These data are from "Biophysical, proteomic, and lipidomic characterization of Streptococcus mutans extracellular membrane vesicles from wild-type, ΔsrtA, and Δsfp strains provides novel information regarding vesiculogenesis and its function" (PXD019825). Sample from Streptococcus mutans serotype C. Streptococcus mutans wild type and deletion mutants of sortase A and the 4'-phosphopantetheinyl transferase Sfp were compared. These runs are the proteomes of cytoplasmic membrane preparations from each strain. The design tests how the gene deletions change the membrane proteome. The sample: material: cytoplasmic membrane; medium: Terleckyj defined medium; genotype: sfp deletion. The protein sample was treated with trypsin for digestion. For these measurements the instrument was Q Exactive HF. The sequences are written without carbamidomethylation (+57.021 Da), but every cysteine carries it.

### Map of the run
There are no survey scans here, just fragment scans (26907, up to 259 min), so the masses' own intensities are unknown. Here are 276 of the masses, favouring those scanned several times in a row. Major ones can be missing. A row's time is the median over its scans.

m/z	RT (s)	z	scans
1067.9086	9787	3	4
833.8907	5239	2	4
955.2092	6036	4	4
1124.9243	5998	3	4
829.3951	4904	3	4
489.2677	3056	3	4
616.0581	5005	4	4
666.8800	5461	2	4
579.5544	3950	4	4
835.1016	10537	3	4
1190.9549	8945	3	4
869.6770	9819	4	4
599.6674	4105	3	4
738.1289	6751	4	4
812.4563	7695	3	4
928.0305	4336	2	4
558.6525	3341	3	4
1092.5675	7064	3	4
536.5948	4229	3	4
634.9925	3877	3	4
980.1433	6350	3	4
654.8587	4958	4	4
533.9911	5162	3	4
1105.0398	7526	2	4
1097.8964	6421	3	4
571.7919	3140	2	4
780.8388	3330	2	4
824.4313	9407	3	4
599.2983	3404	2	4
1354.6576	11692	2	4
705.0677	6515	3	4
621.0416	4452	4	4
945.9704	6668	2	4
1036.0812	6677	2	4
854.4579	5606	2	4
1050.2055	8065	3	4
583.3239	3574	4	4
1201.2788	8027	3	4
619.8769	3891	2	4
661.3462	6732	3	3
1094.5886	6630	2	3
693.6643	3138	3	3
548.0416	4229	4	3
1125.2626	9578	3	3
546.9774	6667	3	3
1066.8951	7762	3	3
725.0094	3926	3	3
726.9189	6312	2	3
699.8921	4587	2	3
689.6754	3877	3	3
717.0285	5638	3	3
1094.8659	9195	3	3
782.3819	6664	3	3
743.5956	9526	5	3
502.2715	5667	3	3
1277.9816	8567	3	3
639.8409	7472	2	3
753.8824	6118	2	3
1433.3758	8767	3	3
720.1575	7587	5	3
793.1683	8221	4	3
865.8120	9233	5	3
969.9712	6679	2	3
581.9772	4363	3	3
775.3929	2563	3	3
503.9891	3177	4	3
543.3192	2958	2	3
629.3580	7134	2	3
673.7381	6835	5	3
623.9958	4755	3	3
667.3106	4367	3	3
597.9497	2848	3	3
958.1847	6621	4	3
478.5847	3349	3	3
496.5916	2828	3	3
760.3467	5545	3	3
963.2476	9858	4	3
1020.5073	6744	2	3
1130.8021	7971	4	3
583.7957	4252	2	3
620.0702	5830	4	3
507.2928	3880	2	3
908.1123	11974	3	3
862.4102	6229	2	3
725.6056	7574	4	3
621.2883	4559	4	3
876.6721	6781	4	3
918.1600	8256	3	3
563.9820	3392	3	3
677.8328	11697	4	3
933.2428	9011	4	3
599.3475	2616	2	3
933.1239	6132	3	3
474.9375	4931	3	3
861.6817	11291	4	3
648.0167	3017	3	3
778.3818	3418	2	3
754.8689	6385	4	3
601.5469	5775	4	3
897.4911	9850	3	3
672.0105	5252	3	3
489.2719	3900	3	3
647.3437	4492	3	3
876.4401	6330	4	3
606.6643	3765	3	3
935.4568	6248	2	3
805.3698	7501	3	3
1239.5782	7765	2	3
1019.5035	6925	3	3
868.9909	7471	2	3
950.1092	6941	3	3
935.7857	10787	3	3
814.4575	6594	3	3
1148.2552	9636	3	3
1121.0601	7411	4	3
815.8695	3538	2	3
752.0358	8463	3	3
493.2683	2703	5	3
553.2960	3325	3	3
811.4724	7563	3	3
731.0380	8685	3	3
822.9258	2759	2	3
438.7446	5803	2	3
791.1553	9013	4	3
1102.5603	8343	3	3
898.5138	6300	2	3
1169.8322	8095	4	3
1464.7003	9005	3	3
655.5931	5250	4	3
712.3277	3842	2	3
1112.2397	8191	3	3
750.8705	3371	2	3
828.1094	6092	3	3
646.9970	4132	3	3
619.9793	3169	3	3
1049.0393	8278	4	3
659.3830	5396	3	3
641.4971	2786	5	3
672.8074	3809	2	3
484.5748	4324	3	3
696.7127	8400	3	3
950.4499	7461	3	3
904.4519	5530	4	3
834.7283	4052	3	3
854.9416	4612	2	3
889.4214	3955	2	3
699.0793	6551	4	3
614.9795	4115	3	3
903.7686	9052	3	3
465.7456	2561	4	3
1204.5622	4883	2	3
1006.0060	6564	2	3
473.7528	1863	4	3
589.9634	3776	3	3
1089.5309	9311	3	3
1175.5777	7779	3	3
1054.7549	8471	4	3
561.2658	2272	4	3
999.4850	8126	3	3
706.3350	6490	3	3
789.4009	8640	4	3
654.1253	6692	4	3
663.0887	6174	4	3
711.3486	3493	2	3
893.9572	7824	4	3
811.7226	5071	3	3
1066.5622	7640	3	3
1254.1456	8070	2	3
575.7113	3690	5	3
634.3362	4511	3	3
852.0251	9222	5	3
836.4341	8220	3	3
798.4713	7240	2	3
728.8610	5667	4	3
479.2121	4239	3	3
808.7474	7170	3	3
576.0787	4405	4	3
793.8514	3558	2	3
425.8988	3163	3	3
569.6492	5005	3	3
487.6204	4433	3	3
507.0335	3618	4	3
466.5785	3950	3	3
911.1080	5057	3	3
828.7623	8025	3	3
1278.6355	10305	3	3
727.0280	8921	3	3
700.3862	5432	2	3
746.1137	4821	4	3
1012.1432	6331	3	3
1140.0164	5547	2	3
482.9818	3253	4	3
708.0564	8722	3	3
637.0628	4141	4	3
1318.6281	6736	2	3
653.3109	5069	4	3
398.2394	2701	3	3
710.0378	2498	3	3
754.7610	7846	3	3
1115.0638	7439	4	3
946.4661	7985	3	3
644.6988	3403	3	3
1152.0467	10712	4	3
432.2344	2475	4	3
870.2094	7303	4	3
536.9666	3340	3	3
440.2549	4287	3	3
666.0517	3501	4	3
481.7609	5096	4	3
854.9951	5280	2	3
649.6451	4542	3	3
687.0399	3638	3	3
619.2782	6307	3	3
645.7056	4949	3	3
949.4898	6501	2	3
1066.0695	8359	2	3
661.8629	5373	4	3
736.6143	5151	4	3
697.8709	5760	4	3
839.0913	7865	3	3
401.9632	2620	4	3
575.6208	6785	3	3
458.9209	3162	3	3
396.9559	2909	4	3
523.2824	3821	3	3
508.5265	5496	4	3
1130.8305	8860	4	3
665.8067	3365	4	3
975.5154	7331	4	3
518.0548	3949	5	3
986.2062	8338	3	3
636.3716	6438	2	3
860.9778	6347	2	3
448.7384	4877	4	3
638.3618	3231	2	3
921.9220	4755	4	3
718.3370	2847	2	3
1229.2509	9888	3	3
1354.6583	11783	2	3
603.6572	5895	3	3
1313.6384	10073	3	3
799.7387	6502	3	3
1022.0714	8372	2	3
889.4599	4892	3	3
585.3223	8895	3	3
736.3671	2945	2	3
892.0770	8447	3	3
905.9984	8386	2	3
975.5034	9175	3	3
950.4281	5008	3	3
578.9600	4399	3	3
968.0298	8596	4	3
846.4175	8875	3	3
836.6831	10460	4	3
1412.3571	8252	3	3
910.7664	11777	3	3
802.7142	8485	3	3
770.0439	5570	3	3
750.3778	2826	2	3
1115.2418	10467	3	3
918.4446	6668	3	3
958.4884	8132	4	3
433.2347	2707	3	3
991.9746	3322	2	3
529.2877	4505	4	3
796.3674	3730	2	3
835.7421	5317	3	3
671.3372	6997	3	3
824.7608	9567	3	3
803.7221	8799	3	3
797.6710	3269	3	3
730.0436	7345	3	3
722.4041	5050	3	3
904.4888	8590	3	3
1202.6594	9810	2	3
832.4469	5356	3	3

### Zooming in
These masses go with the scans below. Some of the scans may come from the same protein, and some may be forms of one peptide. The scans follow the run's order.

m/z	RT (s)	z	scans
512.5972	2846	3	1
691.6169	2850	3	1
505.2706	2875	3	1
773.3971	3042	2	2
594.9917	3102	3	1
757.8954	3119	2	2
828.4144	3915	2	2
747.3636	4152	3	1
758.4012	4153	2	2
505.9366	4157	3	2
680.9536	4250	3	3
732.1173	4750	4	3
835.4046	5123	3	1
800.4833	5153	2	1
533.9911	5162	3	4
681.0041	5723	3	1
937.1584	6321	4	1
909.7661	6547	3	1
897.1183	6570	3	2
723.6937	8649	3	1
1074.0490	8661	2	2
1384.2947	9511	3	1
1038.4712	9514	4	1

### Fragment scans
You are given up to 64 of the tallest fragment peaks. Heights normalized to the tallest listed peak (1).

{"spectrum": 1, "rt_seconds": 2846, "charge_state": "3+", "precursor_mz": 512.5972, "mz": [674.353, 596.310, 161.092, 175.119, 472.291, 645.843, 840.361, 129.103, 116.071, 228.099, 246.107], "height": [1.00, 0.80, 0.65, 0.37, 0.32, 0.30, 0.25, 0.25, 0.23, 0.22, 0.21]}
Fragment assignments: 175.119 y1, 472.291 y4, 596.310 y11++, 645.843 y12++, 674.353 y13++, 246.107 b3, 228.099 b3-H2O, 161.092 a2
Peptide candidates:
1. TSGVAVIEGNNPSLR and a sodium ion in place of a proton (+21.982 Da), position not fixed by the fragments (prob. 40%)
2. something else (prob. 60%)

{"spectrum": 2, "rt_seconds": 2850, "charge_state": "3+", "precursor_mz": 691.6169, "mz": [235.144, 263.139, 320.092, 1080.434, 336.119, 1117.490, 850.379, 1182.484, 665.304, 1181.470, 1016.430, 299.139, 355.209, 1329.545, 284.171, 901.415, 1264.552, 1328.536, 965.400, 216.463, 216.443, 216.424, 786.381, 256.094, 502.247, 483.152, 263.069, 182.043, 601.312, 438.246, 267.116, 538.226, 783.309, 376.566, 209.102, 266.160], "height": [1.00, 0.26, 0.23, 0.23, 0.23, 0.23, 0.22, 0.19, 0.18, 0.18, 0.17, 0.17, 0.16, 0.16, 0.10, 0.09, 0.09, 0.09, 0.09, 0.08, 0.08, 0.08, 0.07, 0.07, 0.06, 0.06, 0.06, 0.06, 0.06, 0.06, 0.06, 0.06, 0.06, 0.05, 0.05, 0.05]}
Fragment assignments: 284.171 y2, 355.209 y3, 502.247 y4, 665.304 y5, 850.379 y7, 965.400 y8, 1080.434 y9, 1181.470 y10, 1328.536 y11, 263.139 b2, 266.160 y2-H2O, 438.246 y4-CH4SO, 786.381 y7-CH4SO, 901.415 y8-CH4SO, 1016.430 y9-CH4SO, 1117.490 y10-CH4SO, 1264.552 y11-CH4SO, 235.144 a2, 209.102 int(AH), 263.069 int(DM(ox)), 320.092 int(GDM(ox)), 336.119 int(YGD), 483.152 int(YGDM(ox)), 1182.484 y10 13C
Peptide candidates:
1. VYYGDM(ox)FTDDGQYM(ox)AHK (prob. 99%)

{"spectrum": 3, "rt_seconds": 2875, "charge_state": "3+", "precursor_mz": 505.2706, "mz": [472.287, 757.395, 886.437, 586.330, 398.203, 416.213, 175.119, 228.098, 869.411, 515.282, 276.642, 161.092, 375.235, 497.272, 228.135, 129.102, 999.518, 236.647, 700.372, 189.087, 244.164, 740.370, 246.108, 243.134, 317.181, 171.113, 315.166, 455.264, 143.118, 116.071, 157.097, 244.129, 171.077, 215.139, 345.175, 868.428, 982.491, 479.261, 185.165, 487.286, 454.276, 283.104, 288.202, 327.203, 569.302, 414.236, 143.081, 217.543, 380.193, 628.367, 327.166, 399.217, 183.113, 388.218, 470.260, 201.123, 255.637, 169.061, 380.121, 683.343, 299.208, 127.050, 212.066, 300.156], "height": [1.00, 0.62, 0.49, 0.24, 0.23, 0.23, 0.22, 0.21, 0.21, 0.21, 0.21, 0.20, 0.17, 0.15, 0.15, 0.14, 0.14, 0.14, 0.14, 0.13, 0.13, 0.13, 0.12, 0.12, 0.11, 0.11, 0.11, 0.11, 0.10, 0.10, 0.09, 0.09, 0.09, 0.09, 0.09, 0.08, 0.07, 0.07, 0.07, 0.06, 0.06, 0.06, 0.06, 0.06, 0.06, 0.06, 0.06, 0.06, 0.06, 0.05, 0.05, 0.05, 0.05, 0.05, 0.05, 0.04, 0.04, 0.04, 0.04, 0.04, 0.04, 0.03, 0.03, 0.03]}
Fragment assignments: 175.119 y1, 288.202 y2, 375.235 y3, 472.287 y4, 236.647 y4++, 586.330 y5, 700.372 y6, 886.437 y8, 999.518 y9, 189.087 b2, 246.108 b3, 345.175 b4, 416.213 b5, 515.282 b6, 628.367 b7, 454.276 y4-H2O, 455.264 y4-NH3, 228.135 y4-NH3++, 569.302 y5-NH3, 683.343 y6-NH3, 740.370 y7-NH3, 868.428 y8-H2O, 869.411 y8-NH3, 982.491 y9-NH3, 171.077 b2-H2O, 228.098 b3-H2O, 327.166 b4-H2O, 398.203 b5-H2O, 497.272 b6-H2O, 161.092 a2, 317.181 a4, 388.218 a5, 487.286 a6, 129.102 int(GV-CO), 143.118 int(VA-CO), 157.097 int(GV), 171.113 int(VA), 183.113 int(SL-H2O), 201.123 int(SL), 215.139 int(IE-CO), 243.134 int(IE), 244.129 int(SGV), 300.156 int(IEG), 315.166 int(SGVA), 327.203 int(GVAV)
Peptide candidates:
1. TSGVAVIEGNNPSLR (prob. 99%)

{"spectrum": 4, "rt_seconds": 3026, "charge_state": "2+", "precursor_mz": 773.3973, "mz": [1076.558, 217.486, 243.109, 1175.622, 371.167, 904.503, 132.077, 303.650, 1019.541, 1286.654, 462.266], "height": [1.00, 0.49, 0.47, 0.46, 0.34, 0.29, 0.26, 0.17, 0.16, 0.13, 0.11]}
Fragment assignments: 462.266 y4, 904.503 y8, 1019.541 y9, 1076.558 y10, 1175.622 y11, 243.109 b2, 371.167 b3, 1286.654 y12-NH3
Peptide candidates:
1. NQQVGN(deam)SEIITSVR (prob. 90%)

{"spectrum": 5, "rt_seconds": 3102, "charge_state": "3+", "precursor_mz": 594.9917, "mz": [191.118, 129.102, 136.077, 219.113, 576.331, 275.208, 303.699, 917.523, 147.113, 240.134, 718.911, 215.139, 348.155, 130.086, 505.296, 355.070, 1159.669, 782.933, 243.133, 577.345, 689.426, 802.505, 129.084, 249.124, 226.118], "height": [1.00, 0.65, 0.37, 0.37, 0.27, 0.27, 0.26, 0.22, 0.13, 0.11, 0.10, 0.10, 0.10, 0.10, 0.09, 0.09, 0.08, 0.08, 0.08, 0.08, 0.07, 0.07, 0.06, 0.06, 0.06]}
Fragment assignments: 147.113 y1, 275.208 y2, 505.296 y4, 576.331 y5, 689.426 y6, 802.505 y7, 917.523 y8, 1159.669 y10, 782.933 y13++, 219.113 b2, 348.155 b3, 129.102 y1-H2O, 130.086 y1-NH3, 191.118 a2, 215.139 int(EI-CO), 243.133 int(EI), 136.077 Y immonium
Peptide candidates:
1. AFEIYNKDLLATEKK (prob. 99%)

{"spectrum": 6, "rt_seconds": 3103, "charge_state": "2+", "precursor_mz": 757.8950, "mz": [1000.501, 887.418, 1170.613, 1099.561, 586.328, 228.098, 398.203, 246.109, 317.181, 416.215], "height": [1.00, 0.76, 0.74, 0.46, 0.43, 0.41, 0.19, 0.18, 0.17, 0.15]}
Against scan 3, the neutral mass is about 0.99 Da heavier. The peaks in common include that scan's b3, b5 and y5. Shifted by that mass: scan 3's y8 to 887.418, y9 to 1000.501.
Fragment assignments: 586.328 y5, 887.418 y8, 1000.501 y9, 1099.561 y10, 1170.613 y11, 246.109 b3, 416.215 b5, 228.098 b3-H2O, 398.203 b5-H2O
Peptide candidates:
1. TSGVAVIEGN(deam)NPSLR (prob. 85%)
2. something else (prob. 15%)

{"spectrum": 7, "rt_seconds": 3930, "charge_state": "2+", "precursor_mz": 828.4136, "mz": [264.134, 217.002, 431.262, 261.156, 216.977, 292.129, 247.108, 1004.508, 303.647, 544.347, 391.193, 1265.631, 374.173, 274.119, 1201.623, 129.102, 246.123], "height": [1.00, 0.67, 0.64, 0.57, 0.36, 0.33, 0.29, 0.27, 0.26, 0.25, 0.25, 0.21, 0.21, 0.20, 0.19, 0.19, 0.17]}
Fragment assignments: 261.156 y2, 431.262 y4, 544.347 y5, 1004.508 y9, 1265.631 y11, 292.129 b2, 391.193 b3, 129.102 y1-H2O, 274.119 b2-H2O, 374.173 b3-NH3, 264.134 a2
Peptide candidates:
1. QYVNFM(ox)NAQLGINK (prob. 85%)
2. QYVNYMNAQLGINK (prob. 5%)

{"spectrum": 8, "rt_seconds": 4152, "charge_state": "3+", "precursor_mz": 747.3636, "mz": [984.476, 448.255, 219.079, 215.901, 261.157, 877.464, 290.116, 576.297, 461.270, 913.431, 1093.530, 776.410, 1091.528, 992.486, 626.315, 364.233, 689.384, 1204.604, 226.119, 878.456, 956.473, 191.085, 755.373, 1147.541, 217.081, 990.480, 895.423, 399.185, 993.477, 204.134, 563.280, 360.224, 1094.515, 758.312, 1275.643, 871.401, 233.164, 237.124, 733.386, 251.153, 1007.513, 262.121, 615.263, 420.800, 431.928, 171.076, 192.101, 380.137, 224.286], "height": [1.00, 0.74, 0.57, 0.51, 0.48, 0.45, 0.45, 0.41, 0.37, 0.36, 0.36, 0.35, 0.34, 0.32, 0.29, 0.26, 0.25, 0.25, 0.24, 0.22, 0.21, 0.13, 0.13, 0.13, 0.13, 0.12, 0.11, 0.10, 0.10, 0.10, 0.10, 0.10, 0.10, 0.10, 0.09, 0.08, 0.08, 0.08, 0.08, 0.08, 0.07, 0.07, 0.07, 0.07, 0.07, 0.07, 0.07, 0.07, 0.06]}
Fragment assignments: 261.157 y2, 360.224 y3, 461.270 y4, 576.297 y5, 689.384 y6, 776.410 y7, 877.464 y8, 992.486 y9, 1093.530 y10, 364.233 b3, 755.373 b6, 913.431 b8, 984.476 b9, 1147.541 b10, 990.480 b18++, 895.423 b8-H2O, 217.081 int(TD)
Peptide candidates:
1. ILHFDETGAYTDTSIDTVNK (prob. 99%)

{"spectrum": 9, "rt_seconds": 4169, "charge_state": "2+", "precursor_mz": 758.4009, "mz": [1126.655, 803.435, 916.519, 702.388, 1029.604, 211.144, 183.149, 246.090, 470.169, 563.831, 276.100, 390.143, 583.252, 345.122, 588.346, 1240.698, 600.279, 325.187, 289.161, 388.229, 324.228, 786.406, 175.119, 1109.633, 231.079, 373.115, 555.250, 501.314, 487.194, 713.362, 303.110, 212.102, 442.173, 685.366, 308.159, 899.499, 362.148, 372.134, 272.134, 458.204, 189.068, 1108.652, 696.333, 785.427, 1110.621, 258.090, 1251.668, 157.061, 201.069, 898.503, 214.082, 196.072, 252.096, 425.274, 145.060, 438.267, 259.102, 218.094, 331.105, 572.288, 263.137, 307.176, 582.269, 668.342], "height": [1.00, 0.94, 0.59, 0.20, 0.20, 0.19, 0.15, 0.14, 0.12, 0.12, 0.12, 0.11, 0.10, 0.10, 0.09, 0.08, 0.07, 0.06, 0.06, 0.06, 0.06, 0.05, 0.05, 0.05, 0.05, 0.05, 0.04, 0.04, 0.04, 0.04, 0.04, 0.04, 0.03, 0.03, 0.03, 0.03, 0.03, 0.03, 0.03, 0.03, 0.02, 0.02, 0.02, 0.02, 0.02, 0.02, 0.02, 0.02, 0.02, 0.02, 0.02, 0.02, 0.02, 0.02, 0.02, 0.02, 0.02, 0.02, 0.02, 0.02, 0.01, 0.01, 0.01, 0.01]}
Fragment assignments: 175.119 y1, 289.161 y2, 388.229 y3, 501.314 y4, 588.346 y5, 702.388 y6, 803.435 y7, 916.519 y8, 1029.604 y9, 1126.655 y10, 563.831 y10++, 1240.698 y11, 145.060 b2, 276.100 b3, 390.143 b4, 487.194 b5, 600.279 b6, 713.362 b7, 272.134 y2-NH3, 685.366 y6-NH3, 785.427 y7-H2O, 786.406 y7-NH3, 898.503 y8-H2O, 899.499 y8-NH3, 1108.652 y10-H2O, 1109.633 y10-NH3, 258.090 b3-H2O, 372.134 b4-H2O, 373.115 b4-NH3, 470.169 b5-NH3, 582.269 b6-H2O, 583.252 b6-NH3, 696.333 b7-NH3, 362.148 a4, 572.288 a6, 183.149 int(PL-CO), 189.068 int(GM), 211.144 int(PL), 212.102 int(NP), 218.094 int(MN-CO), 246.090 int(MN), 303.110 int(GMN), 324.228 int(PLI), 325.187 int(NPL), 425.274 int(PLIT), 438.267 int(NPLI)
Peptide candidates:
1. SGMNPLITNSLVNR (prob. 99%)

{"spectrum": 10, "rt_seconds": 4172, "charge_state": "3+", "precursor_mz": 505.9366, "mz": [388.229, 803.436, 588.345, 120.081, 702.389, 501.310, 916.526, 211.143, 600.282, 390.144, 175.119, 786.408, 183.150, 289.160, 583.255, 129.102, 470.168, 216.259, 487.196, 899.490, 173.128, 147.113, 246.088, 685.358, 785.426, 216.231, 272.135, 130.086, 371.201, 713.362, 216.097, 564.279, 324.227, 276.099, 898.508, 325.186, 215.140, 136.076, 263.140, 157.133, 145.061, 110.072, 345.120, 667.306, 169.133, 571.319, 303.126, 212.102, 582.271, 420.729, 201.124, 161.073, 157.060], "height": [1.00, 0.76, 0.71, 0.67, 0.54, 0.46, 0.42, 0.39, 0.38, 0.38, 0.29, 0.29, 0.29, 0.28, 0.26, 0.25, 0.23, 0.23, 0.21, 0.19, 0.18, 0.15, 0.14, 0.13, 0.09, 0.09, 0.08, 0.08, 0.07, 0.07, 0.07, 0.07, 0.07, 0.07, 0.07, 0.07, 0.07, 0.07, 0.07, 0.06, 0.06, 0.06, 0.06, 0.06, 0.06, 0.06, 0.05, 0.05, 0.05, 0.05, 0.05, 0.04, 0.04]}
Same neutral mass as scan 9, at another charge and at about the same time. Shared peaks include that scan's y1, y2, y3, y4, y5, y6, y7 and y8.
Fragment assignments: 175.119 y1, 289.160 y2, 388.229 y3, 501.310 y4, 588.345 y5, 702.389 y6, 803.436 y7, 916.526 y8, 145.061 b2, 276.099 b3, 390.144 b4, 487.196 b5, 600.282 b6, 713.362 b7, 272.135 y2-NH3, 371.201 y3-NH3, 571.319 y5-NH3, 685.358 y6-NH3, 785.426 y7-H2O, 786.408 y7-NH3, 898.508 y8-H2O, 899.490 y8-NH3, 470.168 b5-NH3, 582.271 b6-H2O, 583.255 b6-NH3, 173.128 int(SL-CO), 183.150 int(PL-CO), 201.124 int(SL), 211.143 int(PL), 212.102 int(NP), 215.140 int(IT), 216.097 int(TN), 246.088 int(MN), 324.227 int(PLI), 325.186 int(NPL)
Peptide candidates:
1. SGMNPLITNSLVNR (prob. 99%)

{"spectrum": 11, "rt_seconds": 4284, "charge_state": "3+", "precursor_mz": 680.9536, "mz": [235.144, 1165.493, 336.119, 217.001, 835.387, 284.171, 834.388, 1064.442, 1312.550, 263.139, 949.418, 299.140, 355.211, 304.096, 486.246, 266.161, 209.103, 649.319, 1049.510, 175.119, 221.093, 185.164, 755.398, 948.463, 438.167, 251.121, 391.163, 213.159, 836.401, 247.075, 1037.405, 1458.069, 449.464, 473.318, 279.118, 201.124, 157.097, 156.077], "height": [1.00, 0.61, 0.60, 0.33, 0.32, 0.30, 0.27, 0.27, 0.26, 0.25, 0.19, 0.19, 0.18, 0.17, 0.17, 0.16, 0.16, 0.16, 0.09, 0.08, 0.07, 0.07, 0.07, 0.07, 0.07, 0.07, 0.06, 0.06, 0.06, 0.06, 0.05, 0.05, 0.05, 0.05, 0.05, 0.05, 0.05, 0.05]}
Relative to scan 2, this peptide measures about 31.99 Da lighter. Shared peaks include that scan's b2, y2 and y3.
Fragment assignments: 284.171 y2, 355.211 y3, 486.246 y4, 649.319 y5, 834.388 y7, 949.418 y8, 1064.442 y9, 1165.493 y10, 1312.550 y11, 263.139 b2, 266.161 y2-H2O, 235.144 a2, 209.103 int(AH), 221.093 int(YG), 247.075 int(DM), 251.121 int(MF-CO), 279.118 int(MF), 304.096 int(GDM), 336.119 int(YGD)
Peptide candidates:
1. VYYGDMFTDDGQYMAHK (prob. 99%)

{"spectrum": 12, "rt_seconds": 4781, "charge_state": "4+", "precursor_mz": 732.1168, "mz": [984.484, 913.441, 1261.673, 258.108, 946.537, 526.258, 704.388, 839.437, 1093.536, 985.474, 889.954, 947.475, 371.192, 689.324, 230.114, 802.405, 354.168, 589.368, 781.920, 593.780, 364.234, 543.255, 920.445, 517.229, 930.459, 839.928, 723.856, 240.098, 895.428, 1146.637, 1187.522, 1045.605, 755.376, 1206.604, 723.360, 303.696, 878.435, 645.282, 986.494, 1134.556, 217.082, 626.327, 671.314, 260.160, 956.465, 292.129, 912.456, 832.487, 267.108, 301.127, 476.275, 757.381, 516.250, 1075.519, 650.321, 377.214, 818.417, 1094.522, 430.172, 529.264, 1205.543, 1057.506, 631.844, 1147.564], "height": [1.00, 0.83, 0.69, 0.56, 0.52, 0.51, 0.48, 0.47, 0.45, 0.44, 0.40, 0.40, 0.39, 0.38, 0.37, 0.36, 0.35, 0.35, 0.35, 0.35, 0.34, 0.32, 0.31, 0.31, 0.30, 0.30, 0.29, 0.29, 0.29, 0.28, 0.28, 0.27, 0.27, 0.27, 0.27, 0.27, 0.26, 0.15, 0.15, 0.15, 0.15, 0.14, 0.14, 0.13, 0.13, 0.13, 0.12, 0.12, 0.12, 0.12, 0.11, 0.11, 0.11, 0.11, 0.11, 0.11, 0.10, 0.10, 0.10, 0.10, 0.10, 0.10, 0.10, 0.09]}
Against scan 8, the neutral mass is about 685.37 Da heavier. Recurring here: that scan's b3, b6, b8, b9 and b10. Shifted by that mass: that scan's y2 to 946.537 (y8 here), y3 to 1045.605 (y9 here), y4 to 1146.637 (y10 here), y5 to 1261.673 (y11 here).
Fragment assignments: 377.214 y3, 476.275 y4, 589.368 y5, 704.388 y6, 832.487 y7, 946.537 y8, 1045.605 y9, 1146.637 y10, 1261.673 y11, 781.920 y14++, 839.437 y15++, 889.954 y16++, 364.234 b3, 626.327 b5, 755.376 b6, 913.441 b8, 984.484 b9, 1147.564 b10, 895.428 b8-H2O, 217.082 int(TD), 230.114 int(TGA), 292.129 int(GAY)
Peptide candidates:
1. ILHFDETGAYTDTSIDTVNKDIVTTR (prob. 99%)

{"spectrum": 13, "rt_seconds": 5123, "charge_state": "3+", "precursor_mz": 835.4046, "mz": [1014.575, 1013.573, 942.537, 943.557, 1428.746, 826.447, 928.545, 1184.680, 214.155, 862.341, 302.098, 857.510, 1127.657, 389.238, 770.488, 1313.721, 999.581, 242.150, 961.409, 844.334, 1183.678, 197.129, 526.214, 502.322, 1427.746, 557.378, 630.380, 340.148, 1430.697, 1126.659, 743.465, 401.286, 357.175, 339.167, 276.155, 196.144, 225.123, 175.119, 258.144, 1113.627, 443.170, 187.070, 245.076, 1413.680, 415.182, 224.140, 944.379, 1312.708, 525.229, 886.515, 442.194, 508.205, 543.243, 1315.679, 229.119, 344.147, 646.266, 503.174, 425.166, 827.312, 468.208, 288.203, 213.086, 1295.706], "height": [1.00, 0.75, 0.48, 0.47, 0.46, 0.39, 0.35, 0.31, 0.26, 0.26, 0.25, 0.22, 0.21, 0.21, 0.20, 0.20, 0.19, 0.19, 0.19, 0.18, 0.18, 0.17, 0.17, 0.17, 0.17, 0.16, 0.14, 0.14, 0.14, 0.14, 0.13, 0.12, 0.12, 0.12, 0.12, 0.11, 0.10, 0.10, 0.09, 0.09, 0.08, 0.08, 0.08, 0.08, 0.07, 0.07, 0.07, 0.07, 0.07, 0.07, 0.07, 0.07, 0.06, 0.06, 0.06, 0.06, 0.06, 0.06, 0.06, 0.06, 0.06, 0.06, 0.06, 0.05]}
Fragment assignments: 276.155 y2, 389.238 y3, 502.322 y4, 630.380 y5, 743.465 y6, 857.510 y7, 928.545 y8, 999.581 y9, 1113.627 y10, 1315.679 y12, 1430.697 y13, 646.266 b6, 862.341 b8, 961.409 b9, 258.144 y2-H2O, 1413.680 y13-NH3, 213.086 b2-NH3, 442.194 b4-H2O, 844.334 b8-H2O, 944.379 b9-NH3, 344.147 int(IDD)
Peptide candidates:
1. QTTEADTDVIDDSNAANLQILEK (prob. 99%)
Likely also present: QLDEGIAGDNVGVLLR (2+, m/z 834.95): 175.119 y1, 242.150 b2, 288.203 y2, 357.175 b3, 401.286 y3, 543.243 b5, 557.378 y5, 770.488 y7, 942.537 y9, 1013.573 y10, 1126.659 y11, 1183.678 y12, 1427.746 y14

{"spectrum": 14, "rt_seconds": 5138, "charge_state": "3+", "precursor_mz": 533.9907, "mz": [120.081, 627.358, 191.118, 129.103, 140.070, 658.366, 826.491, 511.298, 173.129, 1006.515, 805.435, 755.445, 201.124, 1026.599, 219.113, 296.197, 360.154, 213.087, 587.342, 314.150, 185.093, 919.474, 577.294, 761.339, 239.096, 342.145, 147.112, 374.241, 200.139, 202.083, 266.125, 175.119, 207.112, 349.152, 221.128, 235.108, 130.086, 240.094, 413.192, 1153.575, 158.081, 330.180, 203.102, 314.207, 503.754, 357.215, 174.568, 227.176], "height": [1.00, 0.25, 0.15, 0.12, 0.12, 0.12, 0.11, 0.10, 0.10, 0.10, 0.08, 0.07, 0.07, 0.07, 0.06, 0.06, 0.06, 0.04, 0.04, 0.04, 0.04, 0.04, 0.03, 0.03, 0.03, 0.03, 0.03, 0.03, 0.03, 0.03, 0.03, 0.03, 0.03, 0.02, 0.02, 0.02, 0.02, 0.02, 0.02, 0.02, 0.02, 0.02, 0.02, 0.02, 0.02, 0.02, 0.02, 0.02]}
Fragment assignments: 175.119 y1, 627.358 y5, 826.491 y7, 1026.599 y9, 587.342 y10++, 201.124 b2, 314.207 b3, 296.197 b3-H2O, 173.129 a2, 200.139 int(AK), 207.112 int(FS-CO), 227.176 int(LL), 235.108 int(FS), 374.241 int(LLF), 120.081 F immonium
Peptide candidates:
1. LSLLFSLAKPLNQR (prob. 99%)

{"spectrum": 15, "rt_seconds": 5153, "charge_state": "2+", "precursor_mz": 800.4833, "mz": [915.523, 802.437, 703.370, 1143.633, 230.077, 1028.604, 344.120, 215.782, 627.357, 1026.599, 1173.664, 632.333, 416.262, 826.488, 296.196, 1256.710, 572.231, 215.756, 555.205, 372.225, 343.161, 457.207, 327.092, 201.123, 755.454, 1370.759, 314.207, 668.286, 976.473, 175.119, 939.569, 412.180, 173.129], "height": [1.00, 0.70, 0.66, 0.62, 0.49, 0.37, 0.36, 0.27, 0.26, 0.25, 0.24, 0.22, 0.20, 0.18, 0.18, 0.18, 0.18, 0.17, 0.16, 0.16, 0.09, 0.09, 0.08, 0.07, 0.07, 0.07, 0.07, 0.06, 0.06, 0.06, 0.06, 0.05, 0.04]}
Same neutral mass as scan 14, in a different charge state and at about the same time. Recurring here: that scan's b2, b3, y1, y5, y7 and y9.
Fragment assignments: 175.119 y1, 627.357 y5, 755.454 y6, 826.488 y7, 939.569 y8, 1026.599 y9, 1173.664 y10, 201.123 b2, 314.207 b3, 296.196 b3-H2O, 173.129 a2
Peptide candidates:
1. LSLLFSLAKPLNQR (prob. 99%)

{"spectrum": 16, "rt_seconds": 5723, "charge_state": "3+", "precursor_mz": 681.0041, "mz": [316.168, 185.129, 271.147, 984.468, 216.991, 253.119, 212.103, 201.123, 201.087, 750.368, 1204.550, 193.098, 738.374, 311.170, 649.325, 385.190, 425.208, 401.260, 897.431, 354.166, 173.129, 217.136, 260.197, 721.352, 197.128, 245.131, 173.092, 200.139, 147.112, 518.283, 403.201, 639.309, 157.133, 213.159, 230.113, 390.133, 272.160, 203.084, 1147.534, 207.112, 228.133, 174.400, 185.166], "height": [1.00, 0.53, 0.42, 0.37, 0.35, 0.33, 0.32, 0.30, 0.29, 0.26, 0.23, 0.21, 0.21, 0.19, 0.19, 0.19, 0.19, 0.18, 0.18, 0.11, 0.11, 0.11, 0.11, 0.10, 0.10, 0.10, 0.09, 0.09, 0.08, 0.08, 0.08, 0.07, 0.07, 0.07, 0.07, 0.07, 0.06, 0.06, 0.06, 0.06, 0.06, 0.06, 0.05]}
Fragment assignments: 147.112 y1, 260.197 y2, 518.283 y4, 649.325 y5, 750.368 y6, 897.431 y7, 984.468 y8, 1147.534 y9, 1204.550 y10, 201.087 b2, 639.309 b6, 738.374 b7, 721.352 b7-NH3, 173.092 a2, 311.170 int(PNV), 390.133 int(MEE)
Peptide candidates:
1. AEINPNVVGYSFTMEEIK (prob. 99%)

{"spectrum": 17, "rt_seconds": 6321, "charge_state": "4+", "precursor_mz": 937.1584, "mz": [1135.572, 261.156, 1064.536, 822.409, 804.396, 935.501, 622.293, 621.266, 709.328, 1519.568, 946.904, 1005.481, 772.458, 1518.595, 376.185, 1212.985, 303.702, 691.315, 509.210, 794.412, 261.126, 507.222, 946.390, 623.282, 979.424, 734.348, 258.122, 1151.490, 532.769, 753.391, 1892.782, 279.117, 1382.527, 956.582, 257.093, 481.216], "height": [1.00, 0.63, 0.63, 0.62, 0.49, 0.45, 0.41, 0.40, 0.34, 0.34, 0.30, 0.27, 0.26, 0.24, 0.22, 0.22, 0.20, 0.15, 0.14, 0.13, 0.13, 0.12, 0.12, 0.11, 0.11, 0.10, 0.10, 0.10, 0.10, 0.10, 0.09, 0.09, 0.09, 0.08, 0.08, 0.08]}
Fragment assignments: 261.156 y2, 376.185 y3, 507.222 y4, 621.266 y5, 734.348 y6, 1382.527 y12, 1519.568 y13, 1892.782 y16, 946.904 y16++, 1212.985 y21++, 509.210 b5, 622.293 b6, 709.328 b7, 822.409 b8, 935.501 b9, 1064.536 b10, 532.769 b10++, 1135.572 b11, 691.315 b7-H2O, 804.396 b8-H2O, 481.216 a5, 794.412 a8, 258.122 int(AW), 261.126 int(PY)
Peptide candidates:
1. AANDHLSILEAWSDNDTPYLHDDGDN(deam)MINMDNK (prob. 20%)
2. AANDHLSILEAWSDN(deam)DTPYLHDDGDNMINMDNK (prob. 20%)
3. AANDHLSILEAWSDNDTPYLHDDGDNMINMDNK at M+1 (prob. 10%)
4. something else (prob. 50%)

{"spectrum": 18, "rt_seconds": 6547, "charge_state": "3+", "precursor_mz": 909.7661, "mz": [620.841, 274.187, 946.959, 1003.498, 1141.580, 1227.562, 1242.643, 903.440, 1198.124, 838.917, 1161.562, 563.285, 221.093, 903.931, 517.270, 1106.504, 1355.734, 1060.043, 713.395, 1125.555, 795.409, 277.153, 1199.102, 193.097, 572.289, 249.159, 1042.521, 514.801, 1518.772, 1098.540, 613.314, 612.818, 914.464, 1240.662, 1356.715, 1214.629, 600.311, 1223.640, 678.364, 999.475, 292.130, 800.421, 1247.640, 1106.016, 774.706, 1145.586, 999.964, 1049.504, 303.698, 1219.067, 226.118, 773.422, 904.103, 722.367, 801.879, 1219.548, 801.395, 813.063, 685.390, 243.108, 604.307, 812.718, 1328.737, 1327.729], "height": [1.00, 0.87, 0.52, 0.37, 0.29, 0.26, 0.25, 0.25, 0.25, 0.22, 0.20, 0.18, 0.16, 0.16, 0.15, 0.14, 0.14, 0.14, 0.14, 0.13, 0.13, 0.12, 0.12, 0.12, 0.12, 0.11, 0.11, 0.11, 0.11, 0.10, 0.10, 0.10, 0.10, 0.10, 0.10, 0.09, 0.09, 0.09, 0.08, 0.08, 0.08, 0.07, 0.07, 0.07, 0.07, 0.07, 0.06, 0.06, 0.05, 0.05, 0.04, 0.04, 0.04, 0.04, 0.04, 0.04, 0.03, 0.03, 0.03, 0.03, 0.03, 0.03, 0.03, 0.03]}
Fragment assignments: no assignments
Peptide candidates: unidentified

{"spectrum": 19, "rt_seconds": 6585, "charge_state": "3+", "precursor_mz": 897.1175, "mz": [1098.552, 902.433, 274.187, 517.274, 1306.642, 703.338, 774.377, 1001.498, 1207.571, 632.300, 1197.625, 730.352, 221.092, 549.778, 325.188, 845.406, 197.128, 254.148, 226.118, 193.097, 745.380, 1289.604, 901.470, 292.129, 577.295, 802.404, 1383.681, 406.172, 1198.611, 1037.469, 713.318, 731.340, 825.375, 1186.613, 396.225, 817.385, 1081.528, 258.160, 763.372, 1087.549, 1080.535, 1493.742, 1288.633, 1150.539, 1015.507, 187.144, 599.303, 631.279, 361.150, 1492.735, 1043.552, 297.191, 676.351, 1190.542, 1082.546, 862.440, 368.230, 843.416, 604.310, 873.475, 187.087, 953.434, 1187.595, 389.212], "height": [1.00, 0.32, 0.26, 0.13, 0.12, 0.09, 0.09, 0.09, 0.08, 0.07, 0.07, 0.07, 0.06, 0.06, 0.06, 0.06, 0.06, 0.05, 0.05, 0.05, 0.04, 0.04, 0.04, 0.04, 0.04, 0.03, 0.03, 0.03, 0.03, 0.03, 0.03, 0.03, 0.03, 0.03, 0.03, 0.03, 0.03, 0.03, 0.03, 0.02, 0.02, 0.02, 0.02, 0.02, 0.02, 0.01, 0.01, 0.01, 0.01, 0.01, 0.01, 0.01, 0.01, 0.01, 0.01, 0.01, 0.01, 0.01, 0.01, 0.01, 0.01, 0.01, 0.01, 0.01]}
Fragment assignments: 274.187 y2, 389.212 y3, 517.274 y4, 632.300 y5, 703.338 y6, 774.377 y7, 845.406 y8, 902.433 y9, 1001.498 y10, 1098.552 y11, 549.778 y11++, 1197.625 y12, 1383.681 y13, 221.092 b2, 292.129 b3, 406.172 b4, 631.279 b6, 730.352 b7, 817.385 b8, 1037.469 b10, 1150.539 b11, 1207.571 b12, 1306.642 b13, 1492.735 b14, 1080.535 y11-H2O, 1081.528 y11-NH3, 713.318 b7-NH3, 1190.542 b12-NH3, 1288.633 b13-H2O, 1289.604 b13-NH3, 193.097 a2, 197.128 int(VP), 226.118 int(PQ), 254.148 int(PVG), 325.188 int(PQV), 396.225 int(PVGAA), 1493.742 b14 13C
Peptide candidates:
1. GYANPQVSGYLGVWVPVGAAADQDVR (prob. 99%)

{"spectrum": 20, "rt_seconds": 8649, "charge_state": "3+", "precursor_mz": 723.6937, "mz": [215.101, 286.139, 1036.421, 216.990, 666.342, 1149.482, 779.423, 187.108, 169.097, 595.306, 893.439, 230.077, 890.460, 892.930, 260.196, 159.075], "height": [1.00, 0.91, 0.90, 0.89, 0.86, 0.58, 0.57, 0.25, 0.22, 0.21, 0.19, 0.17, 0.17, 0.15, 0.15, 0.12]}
Fragment assignments: 260.196 y2, 595.306 y5, 666.342 y6, 779.423 y7, 892.930 y16++, 215.101 b2, 286.139 b3, 1036.421 b10, 1149.482 b11, 890.460 y8-NH3, 187.108 a2, 893.439 y16++ 13C
Peptide candidates:
1. VDAVDNVDADLLQIAGDYLK + a sodium ion in place of a proton (+21.982 Da) (site open) (prob. 40%)
2. something else (prob. 60%)

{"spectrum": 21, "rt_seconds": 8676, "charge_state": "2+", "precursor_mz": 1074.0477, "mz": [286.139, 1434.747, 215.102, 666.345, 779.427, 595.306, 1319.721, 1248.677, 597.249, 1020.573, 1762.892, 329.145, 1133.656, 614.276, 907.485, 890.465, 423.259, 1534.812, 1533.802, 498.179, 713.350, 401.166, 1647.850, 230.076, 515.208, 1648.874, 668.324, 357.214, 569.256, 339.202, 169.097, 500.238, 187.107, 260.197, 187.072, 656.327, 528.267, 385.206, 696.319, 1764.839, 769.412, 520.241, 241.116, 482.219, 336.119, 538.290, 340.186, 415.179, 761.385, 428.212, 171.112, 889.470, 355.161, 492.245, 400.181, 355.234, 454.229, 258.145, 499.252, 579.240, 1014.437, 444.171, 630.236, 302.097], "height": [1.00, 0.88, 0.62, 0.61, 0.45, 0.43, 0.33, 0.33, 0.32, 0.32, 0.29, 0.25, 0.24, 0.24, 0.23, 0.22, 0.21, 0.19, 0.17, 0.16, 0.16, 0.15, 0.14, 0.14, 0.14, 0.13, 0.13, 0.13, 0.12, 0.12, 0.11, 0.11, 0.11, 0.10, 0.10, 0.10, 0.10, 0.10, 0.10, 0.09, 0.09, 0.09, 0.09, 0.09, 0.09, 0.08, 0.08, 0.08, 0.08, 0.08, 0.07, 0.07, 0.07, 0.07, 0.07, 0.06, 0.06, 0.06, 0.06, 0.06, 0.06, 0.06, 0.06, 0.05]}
Fragment assignments: 260.197 y2, 423.259 y3, 538.290 y4, 595.306 y5, 666.345 y6, 779.427 y7, 907.485 y8, 1020.573 y9, 1133.656 y10, 1248.677 y11, 1319.721 y12, 1434.747 y13, 1533.802 y14, 1647.850 y15, 1762.892 y16, 215.102 b2, 286.139 b3, 385.206 b4, 500.238 b5, 614.276 b6, 713.350 b7, 1014.437 b10, 889.470 y8-H2O, 890.465 y8-NH3, 482.219 b5-H2O, 597.249 b6-NH3, 696.319 b7-NH3, 187.107 a2, 258.145 a3, 357.214 a4, 171.112 int(AV), 187.072 int(DA), 230.076 int(DN), 302.097 int(DAD), 329.145 int(VDN), 336.119 int(GDY), 355.234 int(LLQ), 400.181 int(AVDN), 401.166 int(DAVD), 415.179 int(DADL), 428.212 int(VDNV), 444.171 int(DNVD), 1534.812 y14 13C
Peptide candidates:
1. VDAVDNVDADLLQIAGDYLK (prob. 99%)

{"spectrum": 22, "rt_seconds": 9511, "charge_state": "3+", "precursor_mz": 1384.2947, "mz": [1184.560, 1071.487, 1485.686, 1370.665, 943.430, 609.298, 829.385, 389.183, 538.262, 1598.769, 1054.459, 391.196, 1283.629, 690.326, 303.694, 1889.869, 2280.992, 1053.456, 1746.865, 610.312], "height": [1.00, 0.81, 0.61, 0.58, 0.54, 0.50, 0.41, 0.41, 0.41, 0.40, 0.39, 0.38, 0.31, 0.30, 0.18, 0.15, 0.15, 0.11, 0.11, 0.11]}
Fragment assignments: 391.196 y3, 538.262 y4, 609.298 y5, 829.385 y7, 943.430 y8, 1071.487 y9, 1184.560 y10, 1283.629 y11, 1370.665 y12, 1485.686 y13, 1598.769 y14, 1889.869 y17, 690.326 b6, 1053.456 b9, 1054.459 y9-NH3, 389.183 int(PQY)
Peptide candidates:
1. FAEWGVTDFEMAPQYVSSTDGSFLDSVIQNGYAFTDR (prob. 90%)

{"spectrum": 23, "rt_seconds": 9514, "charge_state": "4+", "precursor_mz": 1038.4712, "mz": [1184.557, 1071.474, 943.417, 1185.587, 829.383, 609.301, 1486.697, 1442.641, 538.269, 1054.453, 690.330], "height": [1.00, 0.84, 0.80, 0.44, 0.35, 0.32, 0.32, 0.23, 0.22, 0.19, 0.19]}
Same neutral mass as scan 22, at another charge and at about the same time. Recurring here: that scan's b6, y4, y5, y7, y8, y9 and y10.
Fragment assignments: 538.269 y4, 609.301 y5, 829.383 y7, 943.417 y8, 1071.474 y9, 1184.557 y10, 690.330 b6, 1054.453 y9-NH3
Peptide candidates:
1. FAEWGVTDFEMAPQYVSSTDGSFLDSVIQNGYAFTDR (prob. 60%)
2. something else (prob. 40%)

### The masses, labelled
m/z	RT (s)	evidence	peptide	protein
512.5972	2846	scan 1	TSGVAVIEGNNPSLR plus a sodium ion in place of a proton (+21.982 Da), site not determined (only a guess)	gtfB (or a close relative), if the peptide is right
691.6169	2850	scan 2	VYYGDM(ox)FTDDGQYM(ox)AHK	gtfB (or a close relative)
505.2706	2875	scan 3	TSGVAVIEGNNPSLR	gtfB (or a close relative)
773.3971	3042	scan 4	NQQVGN(deam)SEIITSVR	gtfB (or a close relative)
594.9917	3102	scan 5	AFEIYNKDLLATEKK	gtfB (or a close relative)
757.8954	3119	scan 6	TSGVAVIEGN(deam)NPSLR	gtfB (or a close relative)
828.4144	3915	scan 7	QYVNFM(ox)NAQLGINK	a variant or close relative of gtfB
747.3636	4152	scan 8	ILHFDETGAYTDTSIDTVNK	gtfB
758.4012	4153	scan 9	SGMNPLITNSLVNR	gtfB (or a close relative)
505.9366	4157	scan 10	SGMNPLITNSLVNR	gtfB (or a close relative)
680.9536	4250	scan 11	VYYGDMFTDDGQYMAHK	gtfB (or a close relative)
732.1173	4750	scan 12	ILHFDETGAYTDTSIDTVNKDIVTTR	gtfB
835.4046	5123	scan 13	QTTEADTDVIDDSNAANLQILEK	gtfB
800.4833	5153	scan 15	LSLLFSLAKPLNQR	gtfB
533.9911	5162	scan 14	LSLLFSLAKPLNQR	gtfB
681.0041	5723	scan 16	AEINPNVVGYSFTMEEIK	gtfB (or a close relative)
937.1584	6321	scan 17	AANDHLSILEAWSDNDTPYLHDDGDN(deam)MINMDNK (only a guess)	gtfB, if the peptide is right
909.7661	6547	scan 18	not assigned	-
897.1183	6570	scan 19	GYANPQVSGYLGVWVPVGAAADQDVR	gtfB (or a close relative)
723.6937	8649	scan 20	VDAVDNVDADLLQIAGDYLK + a sodium ion in place of a proton (+21.982 Da) (site open) (only a guess)	gtfB (or a close relative), if the peptide is right
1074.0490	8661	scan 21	VDAVDNVDADLLQIAGDYLK	gtfB (or a close relative)
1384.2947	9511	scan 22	FAEWGVTDFEMAPQYVSSTDGSFLDSVIQNGYAFTDR	gtfB (or a close relative)
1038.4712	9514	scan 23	FAEWGVTDFEMAPQYVSSTDGSFLDSVIQNGYAFTDR (uncertain)	gtfB (or a close relative), if the peptide is right

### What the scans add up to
- Scans 2, 3, 4, 5, 6, 7, 8, 9, 10, 11, 12, 13, 14, 15, 16, 19, 21 and 22: 14 peptides of Glucosyltransferase-I (gtfB, P08987) or of its close relatives. Scans 1, 17, 20 and 23 may belong here too.